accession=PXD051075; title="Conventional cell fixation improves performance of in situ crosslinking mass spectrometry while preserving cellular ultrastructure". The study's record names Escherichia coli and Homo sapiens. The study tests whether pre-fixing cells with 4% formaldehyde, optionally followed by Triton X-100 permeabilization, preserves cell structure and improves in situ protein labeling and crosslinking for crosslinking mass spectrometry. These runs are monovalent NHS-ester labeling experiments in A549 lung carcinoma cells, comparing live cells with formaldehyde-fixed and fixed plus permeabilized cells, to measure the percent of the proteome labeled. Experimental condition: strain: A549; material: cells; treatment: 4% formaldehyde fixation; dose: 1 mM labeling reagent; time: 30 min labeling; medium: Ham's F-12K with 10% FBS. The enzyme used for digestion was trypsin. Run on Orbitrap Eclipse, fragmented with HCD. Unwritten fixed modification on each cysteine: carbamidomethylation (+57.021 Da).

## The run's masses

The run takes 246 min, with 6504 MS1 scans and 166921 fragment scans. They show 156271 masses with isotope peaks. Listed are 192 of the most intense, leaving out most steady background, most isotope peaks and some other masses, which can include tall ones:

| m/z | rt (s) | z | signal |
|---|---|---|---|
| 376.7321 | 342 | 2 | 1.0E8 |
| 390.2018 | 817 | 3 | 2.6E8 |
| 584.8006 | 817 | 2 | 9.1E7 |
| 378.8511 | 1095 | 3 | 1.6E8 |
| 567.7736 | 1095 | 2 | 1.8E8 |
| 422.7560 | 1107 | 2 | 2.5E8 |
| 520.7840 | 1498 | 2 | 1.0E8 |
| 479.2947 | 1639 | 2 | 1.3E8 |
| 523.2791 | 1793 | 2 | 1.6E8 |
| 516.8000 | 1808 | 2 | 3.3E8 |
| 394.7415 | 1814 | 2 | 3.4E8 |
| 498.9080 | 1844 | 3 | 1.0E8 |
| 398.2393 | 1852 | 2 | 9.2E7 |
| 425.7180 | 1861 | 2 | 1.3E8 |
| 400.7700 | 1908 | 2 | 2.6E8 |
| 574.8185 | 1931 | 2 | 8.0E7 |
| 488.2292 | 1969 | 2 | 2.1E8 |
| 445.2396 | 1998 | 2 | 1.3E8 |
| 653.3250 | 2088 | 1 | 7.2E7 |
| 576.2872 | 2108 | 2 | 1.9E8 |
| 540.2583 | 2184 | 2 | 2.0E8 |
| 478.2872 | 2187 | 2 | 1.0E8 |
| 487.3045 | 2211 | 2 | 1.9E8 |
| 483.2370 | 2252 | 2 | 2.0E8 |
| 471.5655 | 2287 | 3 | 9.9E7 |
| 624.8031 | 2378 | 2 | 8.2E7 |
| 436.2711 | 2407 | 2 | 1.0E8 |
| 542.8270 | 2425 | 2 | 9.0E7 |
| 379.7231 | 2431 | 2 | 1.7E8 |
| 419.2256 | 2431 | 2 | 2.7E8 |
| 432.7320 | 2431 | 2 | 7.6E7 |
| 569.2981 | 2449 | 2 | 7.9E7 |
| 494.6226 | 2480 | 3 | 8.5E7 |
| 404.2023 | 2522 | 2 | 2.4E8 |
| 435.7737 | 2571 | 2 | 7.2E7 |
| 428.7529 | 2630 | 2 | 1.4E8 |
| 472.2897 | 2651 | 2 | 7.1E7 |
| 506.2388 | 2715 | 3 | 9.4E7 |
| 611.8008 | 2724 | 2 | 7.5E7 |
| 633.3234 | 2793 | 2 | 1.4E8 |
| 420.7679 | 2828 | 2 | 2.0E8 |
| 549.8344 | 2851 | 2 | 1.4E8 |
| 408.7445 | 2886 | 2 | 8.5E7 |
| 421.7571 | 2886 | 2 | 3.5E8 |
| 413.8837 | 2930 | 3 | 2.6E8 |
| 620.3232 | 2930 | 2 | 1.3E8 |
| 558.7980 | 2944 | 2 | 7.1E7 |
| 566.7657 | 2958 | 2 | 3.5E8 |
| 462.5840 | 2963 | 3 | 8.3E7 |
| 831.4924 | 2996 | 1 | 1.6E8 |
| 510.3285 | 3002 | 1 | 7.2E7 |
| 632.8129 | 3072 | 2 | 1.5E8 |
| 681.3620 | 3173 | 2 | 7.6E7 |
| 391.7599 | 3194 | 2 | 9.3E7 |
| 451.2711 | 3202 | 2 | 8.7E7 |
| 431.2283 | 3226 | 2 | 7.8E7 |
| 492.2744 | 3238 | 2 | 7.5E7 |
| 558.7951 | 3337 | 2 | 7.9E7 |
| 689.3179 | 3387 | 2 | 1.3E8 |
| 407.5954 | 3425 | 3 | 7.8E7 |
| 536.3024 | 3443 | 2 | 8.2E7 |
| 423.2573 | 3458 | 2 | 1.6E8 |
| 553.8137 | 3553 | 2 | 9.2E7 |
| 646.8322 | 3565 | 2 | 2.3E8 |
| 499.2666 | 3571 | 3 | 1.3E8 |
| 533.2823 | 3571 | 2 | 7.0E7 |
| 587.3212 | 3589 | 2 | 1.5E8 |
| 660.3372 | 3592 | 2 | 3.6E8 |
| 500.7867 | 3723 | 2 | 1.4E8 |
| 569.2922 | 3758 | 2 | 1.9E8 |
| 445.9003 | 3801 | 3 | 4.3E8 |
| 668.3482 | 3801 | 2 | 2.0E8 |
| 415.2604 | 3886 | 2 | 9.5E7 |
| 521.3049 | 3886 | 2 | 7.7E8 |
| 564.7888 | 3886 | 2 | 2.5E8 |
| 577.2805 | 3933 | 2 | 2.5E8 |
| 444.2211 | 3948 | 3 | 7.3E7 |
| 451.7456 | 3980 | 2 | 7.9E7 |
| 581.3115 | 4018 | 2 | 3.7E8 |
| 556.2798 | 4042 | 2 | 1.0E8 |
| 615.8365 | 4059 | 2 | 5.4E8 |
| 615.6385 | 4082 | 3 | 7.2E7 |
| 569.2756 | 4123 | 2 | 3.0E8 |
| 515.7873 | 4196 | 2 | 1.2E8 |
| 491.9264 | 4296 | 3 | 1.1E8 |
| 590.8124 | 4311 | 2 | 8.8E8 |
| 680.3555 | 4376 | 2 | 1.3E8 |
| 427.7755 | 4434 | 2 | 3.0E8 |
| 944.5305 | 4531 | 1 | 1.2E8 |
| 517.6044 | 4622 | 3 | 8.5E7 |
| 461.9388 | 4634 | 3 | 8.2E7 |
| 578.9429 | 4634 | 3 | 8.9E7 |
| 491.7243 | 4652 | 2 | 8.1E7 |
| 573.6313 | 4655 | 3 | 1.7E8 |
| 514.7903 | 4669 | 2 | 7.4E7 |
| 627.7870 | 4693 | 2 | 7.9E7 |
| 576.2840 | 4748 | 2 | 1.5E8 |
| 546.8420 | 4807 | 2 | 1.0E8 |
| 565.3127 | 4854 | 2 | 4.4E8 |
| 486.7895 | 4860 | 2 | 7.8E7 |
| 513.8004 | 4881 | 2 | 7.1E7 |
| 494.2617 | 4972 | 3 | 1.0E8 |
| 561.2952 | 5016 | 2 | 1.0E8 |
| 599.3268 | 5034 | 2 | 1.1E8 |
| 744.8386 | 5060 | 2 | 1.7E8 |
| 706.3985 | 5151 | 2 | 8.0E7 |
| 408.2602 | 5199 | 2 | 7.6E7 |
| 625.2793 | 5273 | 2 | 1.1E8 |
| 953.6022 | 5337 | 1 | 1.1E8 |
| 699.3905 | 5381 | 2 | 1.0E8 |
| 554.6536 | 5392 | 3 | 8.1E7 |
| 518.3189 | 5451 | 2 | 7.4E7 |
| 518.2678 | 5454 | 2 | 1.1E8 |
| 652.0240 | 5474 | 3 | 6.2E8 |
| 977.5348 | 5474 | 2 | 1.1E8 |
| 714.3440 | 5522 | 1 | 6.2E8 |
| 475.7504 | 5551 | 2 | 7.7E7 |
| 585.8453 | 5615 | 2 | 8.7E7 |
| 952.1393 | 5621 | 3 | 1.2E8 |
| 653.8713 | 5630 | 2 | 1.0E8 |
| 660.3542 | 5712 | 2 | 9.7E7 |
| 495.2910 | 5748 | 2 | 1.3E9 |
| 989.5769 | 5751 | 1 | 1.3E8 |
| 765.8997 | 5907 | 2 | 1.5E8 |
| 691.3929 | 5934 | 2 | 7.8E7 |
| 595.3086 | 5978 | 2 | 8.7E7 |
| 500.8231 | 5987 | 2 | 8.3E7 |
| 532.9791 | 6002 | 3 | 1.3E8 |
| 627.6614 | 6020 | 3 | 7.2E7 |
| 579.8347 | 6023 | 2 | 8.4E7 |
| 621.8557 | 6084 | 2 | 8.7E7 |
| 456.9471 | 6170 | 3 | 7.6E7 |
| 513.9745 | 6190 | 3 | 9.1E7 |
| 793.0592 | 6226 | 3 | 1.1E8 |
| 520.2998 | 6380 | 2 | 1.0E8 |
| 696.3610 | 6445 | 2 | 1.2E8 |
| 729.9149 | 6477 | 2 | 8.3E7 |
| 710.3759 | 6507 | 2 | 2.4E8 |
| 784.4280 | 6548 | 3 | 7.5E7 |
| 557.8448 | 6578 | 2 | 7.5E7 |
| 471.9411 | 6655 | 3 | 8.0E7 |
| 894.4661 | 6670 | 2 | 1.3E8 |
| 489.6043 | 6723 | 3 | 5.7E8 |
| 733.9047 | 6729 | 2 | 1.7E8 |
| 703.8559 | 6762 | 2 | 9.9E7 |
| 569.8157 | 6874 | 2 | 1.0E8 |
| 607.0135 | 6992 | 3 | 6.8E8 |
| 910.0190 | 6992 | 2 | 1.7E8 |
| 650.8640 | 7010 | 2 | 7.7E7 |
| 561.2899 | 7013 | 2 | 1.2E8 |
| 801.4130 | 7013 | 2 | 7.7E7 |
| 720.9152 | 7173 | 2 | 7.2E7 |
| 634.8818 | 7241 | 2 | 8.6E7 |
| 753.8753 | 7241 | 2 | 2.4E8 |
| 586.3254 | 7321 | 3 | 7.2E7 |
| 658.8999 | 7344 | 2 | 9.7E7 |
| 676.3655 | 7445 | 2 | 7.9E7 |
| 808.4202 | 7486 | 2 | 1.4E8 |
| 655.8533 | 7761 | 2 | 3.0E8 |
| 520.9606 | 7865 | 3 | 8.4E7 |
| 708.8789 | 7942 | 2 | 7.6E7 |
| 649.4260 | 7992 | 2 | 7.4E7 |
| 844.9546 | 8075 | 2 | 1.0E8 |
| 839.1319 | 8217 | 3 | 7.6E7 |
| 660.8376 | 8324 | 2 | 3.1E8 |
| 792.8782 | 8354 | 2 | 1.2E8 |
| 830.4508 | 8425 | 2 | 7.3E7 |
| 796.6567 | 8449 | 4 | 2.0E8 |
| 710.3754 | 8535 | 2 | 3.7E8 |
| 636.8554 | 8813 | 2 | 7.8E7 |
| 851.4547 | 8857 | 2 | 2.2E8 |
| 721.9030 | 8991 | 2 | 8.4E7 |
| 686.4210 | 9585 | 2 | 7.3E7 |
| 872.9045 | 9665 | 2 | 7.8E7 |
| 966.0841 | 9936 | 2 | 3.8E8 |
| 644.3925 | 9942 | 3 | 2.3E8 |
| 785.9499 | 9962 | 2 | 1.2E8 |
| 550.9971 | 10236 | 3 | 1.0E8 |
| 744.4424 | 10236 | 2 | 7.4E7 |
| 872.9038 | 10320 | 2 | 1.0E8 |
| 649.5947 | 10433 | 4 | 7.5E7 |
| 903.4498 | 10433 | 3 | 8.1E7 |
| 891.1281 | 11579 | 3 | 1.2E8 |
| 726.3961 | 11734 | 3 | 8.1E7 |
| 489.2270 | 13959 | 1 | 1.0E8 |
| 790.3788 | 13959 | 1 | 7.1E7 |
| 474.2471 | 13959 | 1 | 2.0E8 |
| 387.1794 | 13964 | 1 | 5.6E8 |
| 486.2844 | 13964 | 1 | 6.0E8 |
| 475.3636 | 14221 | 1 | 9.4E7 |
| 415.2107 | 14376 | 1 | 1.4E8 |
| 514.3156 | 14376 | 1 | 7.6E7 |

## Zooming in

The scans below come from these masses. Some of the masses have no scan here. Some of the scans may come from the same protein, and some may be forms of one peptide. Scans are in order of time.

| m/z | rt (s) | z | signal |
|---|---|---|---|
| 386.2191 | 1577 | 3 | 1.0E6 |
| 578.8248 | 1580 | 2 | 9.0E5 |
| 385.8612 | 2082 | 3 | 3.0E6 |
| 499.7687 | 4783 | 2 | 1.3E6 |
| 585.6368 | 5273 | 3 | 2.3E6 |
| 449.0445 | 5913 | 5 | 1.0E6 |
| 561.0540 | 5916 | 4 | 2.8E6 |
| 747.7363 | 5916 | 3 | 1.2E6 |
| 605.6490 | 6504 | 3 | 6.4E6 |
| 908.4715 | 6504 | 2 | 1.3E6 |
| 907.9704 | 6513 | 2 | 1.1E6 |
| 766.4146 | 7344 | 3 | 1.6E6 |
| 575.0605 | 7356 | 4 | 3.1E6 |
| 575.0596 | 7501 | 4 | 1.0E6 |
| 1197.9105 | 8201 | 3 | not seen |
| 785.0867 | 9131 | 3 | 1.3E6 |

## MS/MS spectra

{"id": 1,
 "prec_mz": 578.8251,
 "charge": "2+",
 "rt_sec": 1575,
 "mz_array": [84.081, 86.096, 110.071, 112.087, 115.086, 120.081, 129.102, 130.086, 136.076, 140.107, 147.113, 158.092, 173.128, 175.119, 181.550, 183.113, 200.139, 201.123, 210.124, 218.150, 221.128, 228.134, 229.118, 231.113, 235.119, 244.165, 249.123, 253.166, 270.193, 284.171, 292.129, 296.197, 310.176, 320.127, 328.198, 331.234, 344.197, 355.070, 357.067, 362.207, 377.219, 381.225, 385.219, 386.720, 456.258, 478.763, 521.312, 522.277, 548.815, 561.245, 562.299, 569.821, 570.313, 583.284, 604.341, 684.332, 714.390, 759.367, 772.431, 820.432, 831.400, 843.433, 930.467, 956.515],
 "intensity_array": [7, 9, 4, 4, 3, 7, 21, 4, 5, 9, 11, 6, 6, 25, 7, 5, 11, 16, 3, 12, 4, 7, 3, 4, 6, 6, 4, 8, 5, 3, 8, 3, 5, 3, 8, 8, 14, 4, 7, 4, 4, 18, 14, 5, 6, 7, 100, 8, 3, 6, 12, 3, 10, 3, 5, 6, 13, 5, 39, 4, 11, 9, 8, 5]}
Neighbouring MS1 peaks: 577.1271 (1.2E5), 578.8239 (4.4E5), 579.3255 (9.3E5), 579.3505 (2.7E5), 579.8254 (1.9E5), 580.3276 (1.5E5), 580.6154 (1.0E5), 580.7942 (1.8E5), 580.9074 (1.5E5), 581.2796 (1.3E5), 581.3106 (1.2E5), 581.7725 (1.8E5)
Ranked matches: {"DLRPAGSK(+56.03)TR": "moderate, 80%", "something unlisted": "very low, 20%"}
Peak annotations: 86.096: imm(L/I) | 112.087: imm(R-NH3) | 158.092: y(1)-NH3 | 175.119: y(1) | 201.123: a(2) | 229.118: b(2) | 270.193: int LR | 385.219: b(3) | 386.720: y(7)++ | 456.258: y(8)-NH3++ | 521.312: y(9)++ | 569.821: p-H2O++ | 570.313: p-NH3++ | 604.341: y(5) | 772.431: y(7)

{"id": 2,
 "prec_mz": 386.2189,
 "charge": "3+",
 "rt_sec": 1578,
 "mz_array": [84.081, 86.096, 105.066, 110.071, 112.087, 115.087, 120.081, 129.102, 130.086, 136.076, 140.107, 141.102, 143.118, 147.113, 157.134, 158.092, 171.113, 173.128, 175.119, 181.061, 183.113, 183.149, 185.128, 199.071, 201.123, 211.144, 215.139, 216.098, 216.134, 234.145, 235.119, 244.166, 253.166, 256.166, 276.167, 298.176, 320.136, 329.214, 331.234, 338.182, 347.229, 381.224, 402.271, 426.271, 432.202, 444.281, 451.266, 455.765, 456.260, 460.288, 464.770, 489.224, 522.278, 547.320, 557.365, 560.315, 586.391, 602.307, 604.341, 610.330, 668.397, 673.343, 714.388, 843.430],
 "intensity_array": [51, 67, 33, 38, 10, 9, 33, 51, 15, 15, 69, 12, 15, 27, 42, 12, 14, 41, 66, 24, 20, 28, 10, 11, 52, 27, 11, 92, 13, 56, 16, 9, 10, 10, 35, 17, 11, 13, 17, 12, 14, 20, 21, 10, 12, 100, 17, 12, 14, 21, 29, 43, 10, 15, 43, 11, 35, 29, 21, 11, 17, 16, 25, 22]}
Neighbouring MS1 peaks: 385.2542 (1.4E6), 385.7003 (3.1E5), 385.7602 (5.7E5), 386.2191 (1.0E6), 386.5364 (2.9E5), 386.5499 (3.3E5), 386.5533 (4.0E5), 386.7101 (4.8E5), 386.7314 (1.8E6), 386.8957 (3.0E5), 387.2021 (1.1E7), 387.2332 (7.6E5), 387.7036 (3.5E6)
Ranked matches: {"DLRPAGSK(+56.03)TR": "high, 90%"}
Peak annotations: 86.096: imm(L/I) | 112.087: imm(R-NH3) | 158.092: y(1)-NH3 | 175.119: y(1) | 201.123: a(2) | 216.098: int AGS | 276.167: y(2) | 455.765: y(8)-H2O++ | 456.260: y(8)-NH3++ | 460.288: y(3) | 464.770: y(8)++ | 547.320: y(4) | 604.341: y(5) | 610.330: b(6)

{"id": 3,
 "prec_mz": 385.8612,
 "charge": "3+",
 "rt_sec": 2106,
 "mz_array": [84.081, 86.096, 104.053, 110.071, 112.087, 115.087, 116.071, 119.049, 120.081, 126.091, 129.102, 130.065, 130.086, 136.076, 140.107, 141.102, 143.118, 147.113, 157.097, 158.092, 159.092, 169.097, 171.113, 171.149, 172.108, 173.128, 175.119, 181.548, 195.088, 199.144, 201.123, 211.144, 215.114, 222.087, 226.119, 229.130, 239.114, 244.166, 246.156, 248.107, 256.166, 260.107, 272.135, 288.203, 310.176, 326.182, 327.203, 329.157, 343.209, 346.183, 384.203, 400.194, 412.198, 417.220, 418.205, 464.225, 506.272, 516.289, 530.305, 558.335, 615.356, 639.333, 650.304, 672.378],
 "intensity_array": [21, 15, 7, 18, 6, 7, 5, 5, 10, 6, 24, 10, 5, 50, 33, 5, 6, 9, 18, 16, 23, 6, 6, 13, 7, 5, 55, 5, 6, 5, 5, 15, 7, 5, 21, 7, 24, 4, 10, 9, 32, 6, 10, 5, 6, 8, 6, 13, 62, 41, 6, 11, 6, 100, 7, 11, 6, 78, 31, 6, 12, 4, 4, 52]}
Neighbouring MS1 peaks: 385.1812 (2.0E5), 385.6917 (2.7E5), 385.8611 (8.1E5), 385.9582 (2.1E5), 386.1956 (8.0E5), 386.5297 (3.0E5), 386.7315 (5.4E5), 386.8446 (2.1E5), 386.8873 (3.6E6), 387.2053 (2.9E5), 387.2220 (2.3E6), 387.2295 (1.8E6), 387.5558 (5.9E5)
Ranked matches: {"THPQWYPAR": "very high, 99%"}
Peak annotations: 110.071: imm(H) | 112.087: imm(R-NH3) | 136.076: imm(Y) | 158.092: y(1)-NH3 | 159.092: imm(W) | 172.108: y(3)++ | 175.119: y(1) | 229.130: y(2)-NH3 | 239.114: b(2) | 246.156: y(2) | 326.182: y(3)-NH3 | 343.209: y(3) | 412.198: int PQW | 464.225: b(4) | 506.272: y(4) | 650.304: b(5)

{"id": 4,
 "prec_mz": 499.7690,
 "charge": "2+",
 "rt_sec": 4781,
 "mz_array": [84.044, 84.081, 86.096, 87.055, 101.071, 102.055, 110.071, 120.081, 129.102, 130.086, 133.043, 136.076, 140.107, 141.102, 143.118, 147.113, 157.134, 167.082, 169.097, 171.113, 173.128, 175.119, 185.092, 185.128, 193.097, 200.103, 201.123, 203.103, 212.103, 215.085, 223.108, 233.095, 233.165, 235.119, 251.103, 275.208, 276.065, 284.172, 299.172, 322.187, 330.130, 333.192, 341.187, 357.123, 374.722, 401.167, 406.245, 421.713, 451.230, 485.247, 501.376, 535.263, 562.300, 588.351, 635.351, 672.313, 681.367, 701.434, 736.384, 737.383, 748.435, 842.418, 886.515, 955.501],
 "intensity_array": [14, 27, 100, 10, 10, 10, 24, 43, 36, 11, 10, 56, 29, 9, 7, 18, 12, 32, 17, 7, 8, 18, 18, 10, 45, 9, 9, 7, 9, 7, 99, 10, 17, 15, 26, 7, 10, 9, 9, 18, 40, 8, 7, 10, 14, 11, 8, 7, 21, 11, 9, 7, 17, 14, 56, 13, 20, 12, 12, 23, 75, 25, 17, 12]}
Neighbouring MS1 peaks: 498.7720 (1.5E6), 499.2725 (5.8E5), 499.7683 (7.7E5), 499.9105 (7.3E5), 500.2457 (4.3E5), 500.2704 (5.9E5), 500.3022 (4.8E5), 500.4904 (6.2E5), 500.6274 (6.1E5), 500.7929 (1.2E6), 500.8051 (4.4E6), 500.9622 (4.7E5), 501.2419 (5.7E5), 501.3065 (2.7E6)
Ranked matches: {"SYLK(+56.03)EFR": "high, 90%"}
Peak annotations: 84.044: imm(E-H2O) | 86.096: imm(L/I) | 102.055: imm(E) | 120.081: imm(F) | 136.076: imm(Y) | 175.119: y(1) | 223.108: a(2) | 233.095: b(2)-H2O | 251.103: b(2) | 322.187: y(2) | 374.722: y(5)++ | 451.230: y(3) | 635.351: y(4) | 748.435: y(5)

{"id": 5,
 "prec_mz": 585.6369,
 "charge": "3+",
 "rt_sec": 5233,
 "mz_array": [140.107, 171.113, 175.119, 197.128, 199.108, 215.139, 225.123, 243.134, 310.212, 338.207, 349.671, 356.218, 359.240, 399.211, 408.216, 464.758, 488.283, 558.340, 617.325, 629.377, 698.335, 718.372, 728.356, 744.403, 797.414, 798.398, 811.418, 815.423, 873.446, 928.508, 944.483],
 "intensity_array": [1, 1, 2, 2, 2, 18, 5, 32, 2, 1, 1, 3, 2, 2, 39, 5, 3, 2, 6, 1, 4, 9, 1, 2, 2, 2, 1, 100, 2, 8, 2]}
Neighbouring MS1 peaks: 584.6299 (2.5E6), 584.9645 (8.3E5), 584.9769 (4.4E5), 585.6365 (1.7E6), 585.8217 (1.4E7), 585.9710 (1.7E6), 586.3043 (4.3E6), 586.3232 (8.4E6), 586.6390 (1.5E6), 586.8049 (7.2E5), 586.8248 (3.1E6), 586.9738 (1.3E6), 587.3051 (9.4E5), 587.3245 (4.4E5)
Ranked matches: {"(+27.99)-PVTEKDLAEDAPWKK": "moderate, 80%", "something unlisted": "very low, 20%"}
Peak annotations: 197.128: a(2) | 225.123: b(2) | 349.671: b(6)++ | 558.340: y(4) | 629.377: y(5) | 698.335: b(6) | 744.403: y(6) | 811.418: b(7) | 815.423: y(14)++ | 873.446: y(7) | 944.483: y(8)

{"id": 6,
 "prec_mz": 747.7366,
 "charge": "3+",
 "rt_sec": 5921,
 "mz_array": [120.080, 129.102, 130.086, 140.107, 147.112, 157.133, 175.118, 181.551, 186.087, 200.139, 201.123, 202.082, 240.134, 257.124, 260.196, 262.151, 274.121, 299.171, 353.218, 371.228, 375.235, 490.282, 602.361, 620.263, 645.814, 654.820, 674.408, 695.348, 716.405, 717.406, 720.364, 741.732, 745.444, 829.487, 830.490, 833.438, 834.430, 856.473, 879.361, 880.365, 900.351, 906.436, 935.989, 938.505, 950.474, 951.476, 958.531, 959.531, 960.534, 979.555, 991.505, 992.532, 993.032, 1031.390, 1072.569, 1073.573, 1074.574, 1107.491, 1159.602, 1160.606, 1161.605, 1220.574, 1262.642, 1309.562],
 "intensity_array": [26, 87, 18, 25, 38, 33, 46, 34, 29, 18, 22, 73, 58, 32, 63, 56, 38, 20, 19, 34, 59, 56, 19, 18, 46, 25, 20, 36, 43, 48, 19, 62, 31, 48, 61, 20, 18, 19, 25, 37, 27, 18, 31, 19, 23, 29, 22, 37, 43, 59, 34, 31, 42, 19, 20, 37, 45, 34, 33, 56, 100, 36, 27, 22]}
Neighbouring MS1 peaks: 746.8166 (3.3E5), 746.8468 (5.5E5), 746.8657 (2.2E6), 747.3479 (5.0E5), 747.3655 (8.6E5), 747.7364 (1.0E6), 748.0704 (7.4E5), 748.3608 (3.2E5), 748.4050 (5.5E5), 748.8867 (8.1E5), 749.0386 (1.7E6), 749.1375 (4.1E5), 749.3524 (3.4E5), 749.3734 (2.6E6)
Ranked matches: {"EKLCFLDKVEPHATIAEIK": "high, 90%"}
Peak annotations: 120.080: imm(F) | 129.102: y(1)-H2O | 130.086: y(1)-NH3 | 147.112: y(1) | 240.134: b(2)-H2O | 260.196: y(2) | 353.218: b(3)-H2O | 371.228: b(3) | 490.282: y(9)++ | 674.408: y(6) | 741.732: p-H2O+++ | 745.444: y(7) | 906.436: b(7) | 935.989: y(16)++ | 979.555: y(9) | 991.505: b(17)++ | 992.532: y(17)++ | 993.032: y(17)++ isotope | 1262.642: b(10)
Further peaks fit a co-eluting peptide: SGGMSNELNNIISR (2+), giving 175.118: y(1) | 202.082: b(3) | 262.151: y(2) | 375.235: y(3) | 602.361: y(5) | 716.405: y(6) | 829.487: y(7) | 958.531: y(8) | 1072.569: y(9) | 1159.602: y(10)

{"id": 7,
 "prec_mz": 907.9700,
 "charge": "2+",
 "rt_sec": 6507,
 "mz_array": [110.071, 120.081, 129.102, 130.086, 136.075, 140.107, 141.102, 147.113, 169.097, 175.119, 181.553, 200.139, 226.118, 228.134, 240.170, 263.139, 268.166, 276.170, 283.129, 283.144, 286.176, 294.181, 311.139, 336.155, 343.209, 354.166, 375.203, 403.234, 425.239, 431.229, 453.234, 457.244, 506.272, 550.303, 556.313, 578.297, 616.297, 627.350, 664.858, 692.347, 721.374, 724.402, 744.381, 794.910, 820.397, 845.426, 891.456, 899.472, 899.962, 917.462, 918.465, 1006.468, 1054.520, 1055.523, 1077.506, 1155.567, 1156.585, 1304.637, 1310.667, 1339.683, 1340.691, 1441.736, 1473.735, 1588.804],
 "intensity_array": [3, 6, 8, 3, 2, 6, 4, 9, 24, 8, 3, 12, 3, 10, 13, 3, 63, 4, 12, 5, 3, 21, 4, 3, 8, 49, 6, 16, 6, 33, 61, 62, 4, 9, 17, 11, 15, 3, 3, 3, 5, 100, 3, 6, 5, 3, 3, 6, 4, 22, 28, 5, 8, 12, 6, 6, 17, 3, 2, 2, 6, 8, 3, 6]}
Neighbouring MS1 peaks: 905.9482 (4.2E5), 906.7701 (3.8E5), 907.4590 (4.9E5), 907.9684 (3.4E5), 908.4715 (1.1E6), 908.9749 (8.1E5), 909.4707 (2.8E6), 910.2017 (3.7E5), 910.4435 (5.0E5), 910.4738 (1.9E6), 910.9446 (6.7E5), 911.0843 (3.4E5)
Against scan 3, this peptide measures about 659.36 Da heavier. The peaks in common include scan 3's y(1), y(3) and y(4).
Ranked matches: {"NLFTK(+56.03)THPQWYPAR": "moderate, 70%", "something unlisted": "very low, 30%"}
Peak annotations: 110.071: imm(H) | 120.081: imm(F) | 136.075: imm(Y) | 175.119: y(1) | 200.139: a(2) | 228.134: b(2) | 343.209: y(3) | 375.203: b(3) | 506.272: y(4) | 692.347: y(5) | 917.462: y(7) | 1054.520: y(8) | 1155.567: y(9) | 1339.683: y(10)

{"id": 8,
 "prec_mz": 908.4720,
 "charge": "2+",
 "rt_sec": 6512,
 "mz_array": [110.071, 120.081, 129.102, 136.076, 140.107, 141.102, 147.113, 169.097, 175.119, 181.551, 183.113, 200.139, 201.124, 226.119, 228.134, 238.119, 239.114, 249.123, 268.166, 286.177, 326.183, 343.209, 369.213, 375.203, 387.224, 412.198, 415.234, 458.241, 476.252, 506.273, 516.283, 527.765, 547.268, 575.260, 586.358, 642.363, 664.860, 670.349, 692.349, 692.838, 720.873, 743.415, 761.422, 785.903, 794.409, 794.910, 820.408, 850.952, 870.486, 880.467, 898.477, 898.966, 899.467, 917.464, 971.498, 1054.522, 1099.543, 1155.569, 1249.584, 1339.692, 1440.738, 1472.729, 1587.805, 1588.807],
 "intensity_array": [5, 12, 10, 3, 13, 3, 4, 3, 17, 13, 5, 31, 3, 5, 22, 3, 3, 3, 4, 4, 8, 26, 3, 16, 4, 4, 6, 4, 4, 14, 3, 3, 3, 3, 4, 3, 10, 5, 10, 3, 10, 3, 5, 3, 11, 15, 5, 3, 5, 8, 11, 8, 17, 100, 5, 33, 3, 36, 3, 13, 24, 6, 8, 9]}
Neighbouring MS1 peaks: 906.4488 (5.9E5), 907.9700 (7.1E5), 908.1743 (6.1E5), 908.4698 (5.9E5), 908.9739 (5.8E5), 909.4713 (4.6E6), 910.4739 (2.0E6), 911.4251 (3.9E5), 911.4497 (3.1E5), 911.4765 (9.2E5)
Ranked matches: {"NLFTK(+56.03)THPQWYPAR with an M+1 precursor": "high, 90%"}
Peak annotations: 110.071: imm(H) | 120.081: imm(F) | 136.076: imm(Y) | 141.102: int PA-CO | 169.097: int PA | 175.119: y(1) | 200.139: a(2) | 226.119: int PQ | 228.134: b(2) | 239.114: int TH | 249.123: int FT | 268.166: int TK(+56.03)-H2O | 286.177: int TK(+56.03) | 326.183: y(3)-NH3 | 343.209: y(3) | 369.213: int TK(+56.03)T-H2O | 375.203: b(3) | 387.224: int TK(+56.03)T | 412.198: int PQW | 458.241: b(4)-H2O | 476.252: b(4) | 506.273: y(4) | 527.765: y(8)++ | 575.260: int PQWY | 642.363: b(5)-H2O | 670.349: y(10)++ | 692.349: y(5) | 720.873: y(11)++ | 743.415: b(6)-H2O | 761.422: b(6) | 794.409: y(12)++ | 794.910: y(12)++ isotope | 820.408: y(6) | 850.952: y(13)++ | 870.486: a(7) | 880.467: b(7)-H2O | 898.477: b(7) | 898.966: p-H2O++ | 899.467: p-H2O++ isotope | 917.464: y(7) | 1054.522: y(8) | 1155.569: y(9) | 1339.692: y(10) | 1440.738: y(11) | 1472.729: b(11) | 1587.805: y(12) | 1588.807: y(12) isotope

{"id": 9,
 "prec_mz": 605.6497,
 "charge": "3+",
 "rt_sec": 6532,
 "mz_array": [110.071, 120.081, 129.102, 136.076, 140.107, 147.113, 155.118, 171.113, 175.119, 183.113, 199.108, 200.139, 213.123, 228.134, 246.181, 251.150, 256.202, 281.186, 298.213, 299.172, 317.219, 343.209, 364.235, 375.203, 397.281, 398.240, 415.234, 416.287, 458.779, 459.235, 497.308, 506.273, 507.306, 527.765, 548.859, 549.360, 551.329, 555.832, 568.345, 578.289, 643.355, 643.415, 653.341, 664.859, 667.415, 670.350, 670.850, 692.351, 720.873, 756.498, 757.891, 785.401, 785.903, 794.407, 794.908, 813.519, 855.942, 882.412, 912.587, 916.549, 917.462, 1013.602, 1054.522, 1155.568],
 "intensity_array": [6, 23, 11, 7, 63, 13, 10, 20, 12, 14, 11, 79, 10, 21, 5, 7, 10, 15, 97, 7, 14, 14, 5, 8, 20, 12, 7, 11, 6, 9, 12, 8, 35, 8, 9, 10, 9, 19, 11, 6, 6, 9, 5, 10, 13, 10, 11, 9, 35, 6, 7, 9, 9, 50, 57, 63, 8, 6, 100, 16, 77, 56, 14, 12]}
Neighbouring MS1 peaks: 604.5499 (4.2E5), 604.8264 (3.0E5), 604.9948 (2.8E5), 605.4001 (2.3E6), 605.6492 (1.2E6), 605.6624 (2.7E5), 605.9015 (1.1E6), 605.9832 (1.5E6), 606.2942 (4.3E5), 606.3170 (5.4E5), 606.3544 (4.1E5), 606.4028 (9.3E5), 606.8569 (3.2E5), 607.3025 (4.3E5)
Against scan 3, this peptide measures about 659.37 Da heavier. Shared peaks include scan 3's y(1), y(3) and y(4).
Ranked matches: {"NLFTK(+56.03)THPQWYPAR": "high, 90%"}
Peak annotations: 110.071: imm(H) | 120.081: imm(F) | 136.076: imm(Y) | 175.119: y(1) | 200.139: a(2) | 228.134: b(2) | 343.209: y(3) | 375.203: b(3) | 459.235: y(7)++ | 506.273: y(4) | 527.765: y(8)++ | 578.289: y(9)++ | 670.350: y(10)++ | 670.850: y(10)++ isotope | 692.351: y(5) | 720.873: y(11)++ | 785.401: b(12)++ | 785.903: b(12)++ isotope | 794.407: y(12)++ | 794.908: y(12)++ isotope | 917.462: y(7) | 1054.522: y(8) | 1155.568: y(9)

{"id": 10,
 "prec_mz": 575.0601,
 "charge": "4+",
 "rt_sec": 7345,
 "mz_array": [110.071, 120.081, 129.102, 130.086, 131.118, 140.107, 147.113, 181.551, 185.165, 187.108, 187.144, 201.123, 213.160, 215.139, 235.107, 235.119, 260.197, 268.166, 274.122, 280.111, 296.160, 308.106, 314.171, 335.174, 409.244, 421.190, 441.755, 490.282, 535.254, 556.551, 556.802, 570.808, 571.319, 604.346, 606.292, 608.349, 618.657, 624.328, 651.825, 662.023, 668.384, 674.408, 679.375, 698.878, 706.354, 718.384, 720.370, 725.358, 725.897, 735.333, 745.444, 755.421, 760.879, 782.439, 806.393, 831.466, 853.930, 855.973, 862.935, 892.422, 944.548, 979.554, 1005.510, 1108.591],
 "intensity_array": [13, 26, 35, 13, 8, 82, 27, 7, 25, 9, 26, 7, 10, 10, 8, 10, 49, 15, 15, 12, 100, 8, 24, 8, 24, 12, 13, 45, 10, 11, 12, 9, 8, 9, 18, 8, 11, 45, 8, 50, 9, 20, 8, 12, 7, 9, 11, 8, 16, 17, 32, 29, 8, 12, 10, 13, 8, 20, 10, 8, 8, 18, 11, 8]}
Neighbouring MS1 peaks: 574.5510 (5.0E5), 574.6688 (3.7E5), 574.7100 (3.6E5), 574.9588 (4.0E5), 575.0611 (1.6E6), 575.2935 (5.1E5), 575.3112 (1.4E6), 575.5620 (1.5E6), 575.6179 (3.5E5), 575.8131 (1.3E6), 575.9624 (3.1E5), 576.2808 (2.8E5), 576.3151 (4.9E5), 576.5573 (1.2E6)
Compared with scan 6, the neutral mass is about 56.02 Da heavier. The peaks in common include that scan's y(1), y(2), y(6), y(7), y(9) and y(9)++.
Ranked matches: {"EK(+56.03)LCFLDKVEPHATIAEIK": "high, 90%"}
Peak annotations: 110.071: imm(H) | 120.081: imm(F) | 129.102: y(1)-H2O | 130.086: y(1)-NH3 | 147.113: y(1) | 187.144: int TI-CO | 215.139: int TI | 235.119: int PH | 260.197: y(2) | 274.122: int LC | 280.111: int CF-CO | 296.160: b(2)-H2O | 308.106: int CF | 314.171: b(2) | 409.244: b(3)-H2O | 421.190: int LCF | 441.755: y(8)++ | 490.282: y(9)++ | 570.808: p-NH3++++ | 624.328: y(16)+++ | 662.023: y(17)+++ | 668.384: y(12)++ | 674.408: y(6) | 725.897: y(13)++ | 745.444: y(7) | 782.439: y(14)++ | 853.930: b(14)-H2O++ | 855.973: y(15)++ | 862.935: b(14)++ | 979.554: y(9) | 1108.591: y(10)

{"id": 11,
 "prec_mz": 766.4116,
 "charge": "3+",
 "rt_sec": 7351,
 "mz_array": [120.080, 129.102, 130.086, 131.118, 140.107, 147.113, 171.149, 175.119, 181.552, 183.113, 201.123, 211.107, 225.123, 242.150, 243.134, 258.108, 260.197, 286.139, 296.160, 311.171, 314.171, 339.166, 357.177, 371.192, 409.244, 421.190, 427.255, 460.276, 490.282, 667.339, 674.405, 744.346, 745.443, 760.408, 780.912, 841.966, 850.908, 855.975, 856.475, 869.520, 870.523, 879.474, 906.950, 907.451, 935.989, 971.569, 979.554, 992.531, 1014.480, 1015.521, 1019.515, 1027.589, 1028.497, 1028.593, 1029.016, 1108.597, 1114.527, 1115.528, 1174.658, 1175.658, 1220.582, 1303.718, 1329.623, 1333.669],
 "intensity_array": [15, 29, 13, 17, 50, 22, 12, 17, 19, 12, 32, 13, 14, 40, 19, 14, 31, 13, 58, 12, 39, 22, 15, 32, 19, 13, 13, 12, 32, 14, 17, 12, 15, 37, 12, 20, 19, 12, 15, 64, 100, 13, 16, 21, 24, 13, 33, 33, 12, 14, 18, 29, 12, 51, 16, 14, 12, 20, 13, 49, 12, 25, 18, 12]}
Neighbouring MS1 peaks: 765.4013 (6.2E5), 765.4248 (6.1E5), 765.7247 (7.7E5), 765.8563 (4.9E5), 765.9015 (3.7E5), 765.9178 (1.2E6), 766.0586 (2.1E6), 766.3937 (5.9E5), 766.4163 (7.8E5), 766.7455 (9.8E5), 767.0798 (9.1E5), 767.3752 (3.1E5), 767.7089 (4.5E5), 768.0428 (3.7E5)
Same neutral mass as scan 10, in a different charge state and at about the same time. The peaks in common include scan 10's y(1), y(2), y(6), y(7), y(9), y(9)++, y(10) and y(15)++.
Ranked matches: {"EK(+56.03)LCFLDKVEPHATIAEIK": "high, 90%"}
Peak annotations: 120.080: imm(F) | 129.102: y(1)-H2O | 130.086: y(1)-NH3 | 147.113: y(1) | 260.197: y(2) | 296.160: b(2)-H2O | 314.171: b(2) | 409.244: b(3)-H2O | 421.190: int LCF | 427.255: b(3) | 460.276: y(4) | 490.282: y(9)++ | 674.405: y(6) | 745.443: y(7) | 760.408: p-H2O+++ | 855.975: y(15)++ | 856.475: y(15)++ isotope | 935.989: y(16)++ | 979.554: y(9) | 992.531: y(17)++ | 1019.515: b(17)++ | 1108.597: y(10)

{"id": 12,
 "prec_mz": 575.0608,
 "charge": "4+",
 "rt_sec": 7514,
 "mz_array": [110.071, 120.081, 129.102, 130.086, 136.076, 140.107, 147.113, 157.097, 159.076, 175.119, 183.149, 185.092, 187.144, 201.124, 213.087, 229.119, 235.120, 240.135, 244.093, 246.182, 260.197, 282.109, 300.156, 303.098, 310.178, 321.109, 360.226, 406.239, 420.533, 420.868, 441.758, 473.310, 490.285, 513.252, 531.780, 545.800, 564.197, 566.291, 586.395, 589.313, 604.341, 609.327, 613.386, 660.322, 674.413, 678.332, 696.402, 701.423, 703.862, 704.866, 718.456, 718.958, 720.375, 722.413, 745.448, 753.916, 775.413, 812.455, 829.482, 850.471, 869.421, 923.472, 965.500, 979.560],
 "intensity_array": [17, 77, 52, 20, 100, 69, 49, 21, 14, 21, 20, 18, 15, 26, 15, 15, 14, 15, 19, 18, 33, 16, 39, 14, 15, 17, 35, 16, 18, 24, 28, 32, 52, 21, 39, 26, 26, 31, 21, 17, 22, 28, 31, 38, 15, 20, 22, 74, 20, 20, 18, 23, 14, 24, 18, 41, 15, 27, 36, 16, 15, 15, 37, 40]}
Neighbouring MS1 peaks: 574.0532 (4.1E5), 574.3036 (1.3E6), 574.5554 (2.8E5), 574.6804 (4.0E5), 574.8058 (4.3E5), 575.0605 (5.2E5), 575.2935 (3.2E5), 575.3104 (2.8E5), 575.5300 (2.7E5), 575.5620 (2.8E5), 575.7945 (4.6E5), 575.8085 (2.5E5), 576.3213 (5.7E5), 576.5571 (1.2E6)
Same neutral mass as scan 11, in a different charge state, but 3 min later. A modification may sit on another residue here, which would move the fragments between the two sites. Shared peaks include that scan's y(1), y(2), y(6), y(7), y(9) and y(9)++.
Ranked matches: {"EKLCFLDK(+56.03)VEPHATIAEIK": "high, 90%"}
Peak annotations: 110.071: imm(H) | 120.081: imm(F) | 129.102: y(1)-H2O | 130.086: y(1)-NH3 | 147.113: y(1) | 240.135: b(2)-H2O | 260.197: y(2) | 441.758: y(8)++ | 490.285: y(9)++ | 513.252: b(4)-H2O | 545.800: y(10)-H2O++ | 604.341: y(11)++ | 660.322: b(5)-H2O | 674.413: y(6) | 678.332: b(5) | 696.402: y(12)++ | 745.448: y(7) | 753.916: y(13)++ | 979.560: y(9)

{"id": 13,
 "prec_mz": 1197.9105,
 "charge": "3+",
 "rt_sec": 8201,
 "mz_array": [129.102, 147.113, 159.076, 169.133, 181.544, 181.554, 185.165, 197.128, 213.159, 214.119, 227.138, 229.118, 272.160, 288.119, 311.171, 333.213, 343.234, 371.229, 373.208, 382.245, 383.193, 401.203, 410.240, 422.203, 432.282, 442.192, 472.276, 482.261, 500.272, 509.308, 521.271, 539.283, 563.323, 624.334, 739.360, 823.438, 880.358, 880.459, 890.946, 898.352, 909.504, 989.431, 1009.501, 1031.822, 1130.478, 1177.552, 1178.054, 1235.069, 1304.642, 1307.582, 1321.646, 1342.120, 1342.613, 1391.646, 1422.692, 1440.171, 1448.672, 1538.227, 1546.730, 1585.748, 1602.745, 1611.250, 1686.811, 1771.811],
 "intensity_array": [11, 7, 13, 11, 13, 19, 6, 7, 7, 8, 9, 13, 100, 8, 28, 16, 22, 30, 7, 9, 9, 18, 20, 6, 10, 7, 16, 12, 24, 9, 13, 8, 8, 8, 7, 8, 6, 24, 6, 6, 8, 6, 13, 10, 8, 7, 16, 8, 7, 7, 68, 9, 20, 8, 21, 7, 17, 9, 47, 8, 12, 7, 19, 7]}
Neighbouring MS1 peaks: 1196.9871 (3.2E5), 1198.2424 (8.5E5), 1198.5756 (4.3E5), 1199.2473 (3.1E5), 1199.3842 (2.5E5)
Ranked matches: {"TGLVEPVNVVDN(+0.98)GDGTHTVTYTPSQEGPYMVSVK": "high, 95%"}
Peak annotations: 129.102: y(1)-H2O | 147.113: y(1) | 159.076: b(2) | 169.133: int PV-CO | 185.165: int LV-CO | 197.128: int PV | 213.159: int LV | 214.119: int VN | 229.118: int VE | 272.160: b(3) | 311.171: int PVN | 333.213: y(3) | 343.234: a(4) | 371.229: b(4) | 410.240: int PVNV | 432.282: y(4) | 442.192: int PSQE | 472.276: a(5) | 482.261: b(5)-H2O | 500.272: b(5) | 509.308: int PVNVV | 563.323: y(5) | 624.334: int PVNVVD | 823.438: y(7) | 880.459: y(8) | 909.504: b(9) | 1009.501: y(9) | 1177.552: y(22)++ | 1178.054: y(22)++ isotope | 1235.069: y(23)++ | 1321.646: y(12) | 1342.120: y(25)++ | 1342.613: y(25)++ isotope | 1391.646: y(26)++ | 1422.692: y(13) | 1448.672: y(27)++ | 1538.227: y(29)-NH3++ | 1546.730: y(29)++ | 1585.748: y(14) | 1602.745: y(30)-NH3++ | 1611.250: y(30)++ | 1686.811: y(15)

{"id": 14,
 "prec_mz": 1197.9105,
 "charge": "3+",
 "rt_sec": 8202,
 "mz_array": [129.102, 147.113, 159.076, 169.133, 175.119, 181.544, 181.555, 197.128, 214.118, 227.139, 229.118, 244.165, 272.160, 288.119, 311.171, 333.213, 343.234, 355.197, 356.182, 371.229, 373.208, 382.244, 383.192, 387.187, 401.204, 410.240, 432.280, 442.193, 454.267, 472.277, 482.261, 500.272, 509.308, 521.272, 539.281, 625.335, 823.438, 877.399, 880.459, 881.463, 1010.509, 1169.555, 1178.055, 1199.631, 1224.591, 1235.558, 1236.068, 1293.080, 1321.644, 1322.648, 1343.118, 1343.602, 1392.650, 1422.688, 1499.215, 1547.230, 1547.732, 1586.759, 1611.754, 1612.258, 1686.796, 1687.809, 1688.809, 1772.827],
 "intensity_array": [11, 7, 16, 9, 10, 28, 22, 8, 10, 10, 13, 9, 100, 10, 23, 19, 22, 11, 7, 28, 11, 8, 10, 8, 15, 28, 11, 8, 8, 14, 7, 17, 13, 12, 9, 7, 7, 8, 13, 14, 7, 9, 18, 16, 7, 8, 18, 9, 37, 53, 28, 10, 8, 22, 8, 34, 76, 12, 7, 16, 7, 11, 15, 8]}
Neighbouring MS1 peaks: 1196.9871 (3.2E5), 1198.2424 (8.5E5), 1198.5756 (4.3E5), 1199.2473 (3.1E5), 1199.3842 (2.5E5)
The same precursor as scan 13 and at about the same time. Recurring here: scan 13's y(1), y(3), y(4), y(7), y(8), y(12), y(13) and y(15).
Ranked matches: {"TGLVEPVNVVDN(+0.98)GDGTHTVTYTPSQEGPYMVSVK": "moderate, 65%", "TGLVEPVN(+0.98)VVDNGDGTHTVTYTPSQEGPYMVSVK": "very low, 25%"}
Same sequence; the site is what is uncertain.
Peak annotations, taking the likeliest candidate: 129.102: y(1)-H2O | 147.113: y(1) | 159.076: b(2) | 244.165: a(3) | 272.160: b(3) | 311.171: int PVN | 333.213: y(3) | 343.234: a(4) | 371.229: b(4) | 410.240: int PVNV | 432.280: y(4) | 442.193: int PSQE | 472.277: a(5) | 482.261: b(5)-H2O | 500.272: b(5) | 509.308: int PVNVV | 823.438: y(7) | 880.459: y(8) | 881.463: y(8) isotope | 1224.591: y(11) | 1321.644: y(12) | 1322.648: y(12) isotope | 1392.650: b(14)-H2O | 1422.688: y(13) | 1686.796: y(15) | 1687.809: y(15) isotope | 1688.809: y(15) 2nd isotope

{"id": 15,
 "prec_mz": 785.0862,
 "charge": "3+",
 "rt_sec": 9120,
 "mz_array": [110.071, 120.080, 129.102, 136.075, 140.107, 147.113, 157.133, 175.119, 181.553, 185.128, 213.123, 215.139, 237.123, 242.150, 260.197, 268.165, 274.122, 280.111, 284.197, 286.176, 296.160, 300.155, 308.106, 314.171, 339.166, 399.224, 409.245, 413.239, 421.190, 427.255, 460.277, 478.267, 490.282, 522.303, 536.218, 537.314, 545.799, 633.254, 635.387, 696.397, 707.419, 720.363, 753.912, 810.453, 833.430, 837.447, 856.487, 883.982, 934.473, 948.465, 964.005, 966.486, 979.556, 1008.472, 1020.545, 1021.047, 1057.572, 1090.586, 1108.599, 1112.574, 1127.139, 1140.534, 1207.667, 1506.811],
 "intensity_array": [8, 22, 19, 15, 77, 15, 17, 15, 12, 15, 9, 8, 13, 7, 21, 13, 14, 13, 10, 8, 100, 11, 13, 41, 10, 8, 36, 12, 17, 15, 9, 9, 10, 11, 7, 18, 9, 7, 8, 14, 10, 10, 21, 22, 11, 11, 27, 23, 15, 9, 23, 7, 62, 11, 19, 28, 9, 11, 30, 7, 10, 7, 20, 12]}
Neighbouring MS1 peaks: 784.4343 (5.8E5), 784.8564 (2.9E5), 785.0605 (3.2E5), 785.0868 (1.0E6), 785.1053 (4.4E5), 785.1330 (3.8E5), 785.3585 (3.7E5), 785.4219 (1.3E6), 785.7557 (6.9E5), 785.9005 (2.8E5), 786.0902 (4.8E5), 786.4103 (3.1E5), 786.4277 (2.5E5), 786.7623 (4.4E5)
Compared with scan 12, the neutral mass is about 56.02 Da heavier. The peaks in common include scan 12's y(1), y(2), y(9), y(9)++, y(12)++ and y(13)++.
Ranked matches: {"EK(+56.03)LCFLDK(+56.03)VEPHATIAEIK": "high, 90%"}
Peak annotations: 110.071: imm(H) | 120.080: imm(F) | 129.102: y(1)-H2O | 147.113: y(1) | 157.133: int IA-CO | 185.128: int IA | 215.139: int TI | 260.197: y(2) | 274.122: int LC | 280.111: int CF-CO | 284.197: int K(+56.03)V | 286.176: a(2) | 296.160: b(2)-H2O | 300.155: int DK(+56.03) | 308.106: int CF | 314.171: b(2) | 399.224: int DK(+56.03)V | 409.245: b(3)-H2O | 413.239: int LDK(+56.03) | 421.190: int LCF | 427.255: b(3) | 460.277: y(4) | 490.282: y(9)++ | 536.218: int CFLD | 545.799: y(10)-H2O++ | 696.397: y(12)++ | 753.912: y(13)++ | 810.453: y(14)++ | 883.982: y(15)++ | 964.005: y(16)++ | 979.556: y(9) | 1020.545: y(17)++ | 1021.047: y(17)++ isotope | 1090.586: y(10)-H2O | 1108.599: y(10) | 1207.667: y(11) | 1506.811: y(13)

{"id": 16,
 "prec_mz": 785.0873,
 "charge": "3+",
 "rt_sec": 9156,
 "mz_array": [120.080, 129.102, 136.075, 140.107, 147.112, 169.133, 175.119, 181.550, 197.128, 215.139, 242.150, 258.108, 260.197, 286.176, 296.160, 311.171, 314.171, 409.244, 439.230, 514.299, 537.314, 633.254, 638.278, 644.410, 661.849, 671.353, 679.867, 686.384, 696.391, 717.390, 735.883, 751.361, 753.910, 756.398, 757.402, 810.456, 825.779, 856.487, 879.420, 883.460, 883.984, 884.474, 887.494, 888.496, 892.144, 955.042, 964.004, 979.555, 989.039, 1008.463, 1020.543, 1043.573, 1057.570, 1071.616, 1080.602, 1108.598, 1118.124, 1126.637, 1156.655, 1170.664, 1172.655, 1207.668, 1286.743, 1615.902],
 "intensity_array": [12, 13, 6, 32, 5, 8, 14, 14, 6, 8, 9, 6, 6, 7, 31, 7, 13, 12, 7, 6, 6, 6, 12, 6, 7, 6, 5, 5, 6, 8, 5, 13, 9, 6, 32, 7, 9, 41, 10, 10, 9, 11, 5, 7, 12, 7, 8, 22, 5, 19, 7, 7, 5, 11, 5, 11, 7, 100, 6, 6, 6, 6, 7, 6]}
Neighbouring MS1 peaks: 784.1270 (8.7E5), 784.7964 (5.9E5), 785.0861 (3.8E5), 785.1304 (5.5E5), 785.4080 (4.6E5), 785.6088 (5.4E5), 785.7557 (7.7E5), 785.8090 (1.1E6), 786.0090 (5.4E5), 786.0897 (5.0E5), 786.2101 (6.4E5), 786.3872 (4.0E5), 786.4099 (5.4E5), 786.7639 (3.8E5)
The same precursor as scan 15. The peaks in common include that scan's y(10), y(11), y(12)++, y(13)++, y(14)++, y(15)++, y(16)++ and y(17)++.
Ranked matches: {"EK(+56.03)LCFLDK(+56.03)VEPHATIAEIK": "high, 90%"}
Peak annotations: 120.080: imm(F) | 129.102: y(1)-H2O | 147.112: y(1) | 260.197: y(2) | 286.176: a(2) | 296.160: b(2)-H2O | 314.171: b(2) | 409.244: b(3)-H2O | 696.391: y(12)++ | 753.910: y(13)++ | 810.456: y(14)++ | 883.984: y(15)++ | 964.004: y(16)++ | 979.555: y(9) | 1020.543: y(17)++ | 1108.598: y(10) | 1207.668: y(11)

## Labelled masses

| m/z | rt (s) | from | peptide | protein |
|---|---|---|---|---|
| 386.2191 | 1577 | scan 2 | DLRPAGSK(+56.03)TR | TECR |
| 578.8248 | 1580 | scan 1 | DLRPAGSK(+56.03)TR (uncertain) | TECR, if the peptide is right |
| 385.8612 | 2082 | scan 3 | THPQWYPAR | TECR |
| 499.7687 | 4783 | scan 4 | SYLK(+56.03)EFR | TECR |
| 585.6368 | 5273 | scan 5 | (+27.99)-PVTEKDLAEDAPWKK (uncertain) | FLNB, if the peptide is right |
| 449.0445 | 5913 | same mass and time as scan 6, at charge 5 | EKLCFLDKVEPHATIAEIK | TECR |
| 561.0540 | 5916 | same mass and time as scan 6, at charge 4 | EKLCFLDKVEPHATIAEIK | TECR |
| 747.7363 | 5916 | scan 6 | EKLCFLDKVEPHATIAEIK | TECR |
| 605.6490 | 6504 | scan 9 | NLFTK(+56.03)THPQWYPAR | TECR |
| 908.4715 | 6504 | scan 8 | NLFTK(+56.03)THPQWYPAR with an M+1 precursor | TECR |
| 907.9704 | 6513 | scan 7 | NLFTK(+56.03)THPQWYPAR (uncertain) | TECR, if the peptide is right |
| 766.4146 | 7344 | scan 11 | EK(+56.03)LCFLDKVEPHATIAEIK | TECR |
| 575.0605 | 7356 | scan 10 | EK(+56.03)LCFLDKVEPHATIAEIK | TECR |
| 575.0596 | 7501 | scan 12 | EKLCFLDK(+56.03)VEPHATIAEIK | TECR |
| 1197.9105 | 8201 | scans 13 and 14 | TGLVEPVNVVDN(+0.98)GDGTHTVTYTPSQEGPYMVSVK | a variant or close relative of FLNB |
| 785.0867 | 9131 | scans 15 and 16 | EK(+56.03)LCFLDK(+56.03)VEPHATIAEIK | TECR |

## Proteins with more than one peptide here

- Scans 2, 3, 4, 6, 8, 9, 10, 11, 12, 15 and 16: 5 peptides of Very-long-chain enoyl-CoA reductase (TECR, Q9NZ01). These scans cover residues 15-47, 217-226 and 288-294 of its 308 residues. Scans 1 and 7 may belong here too.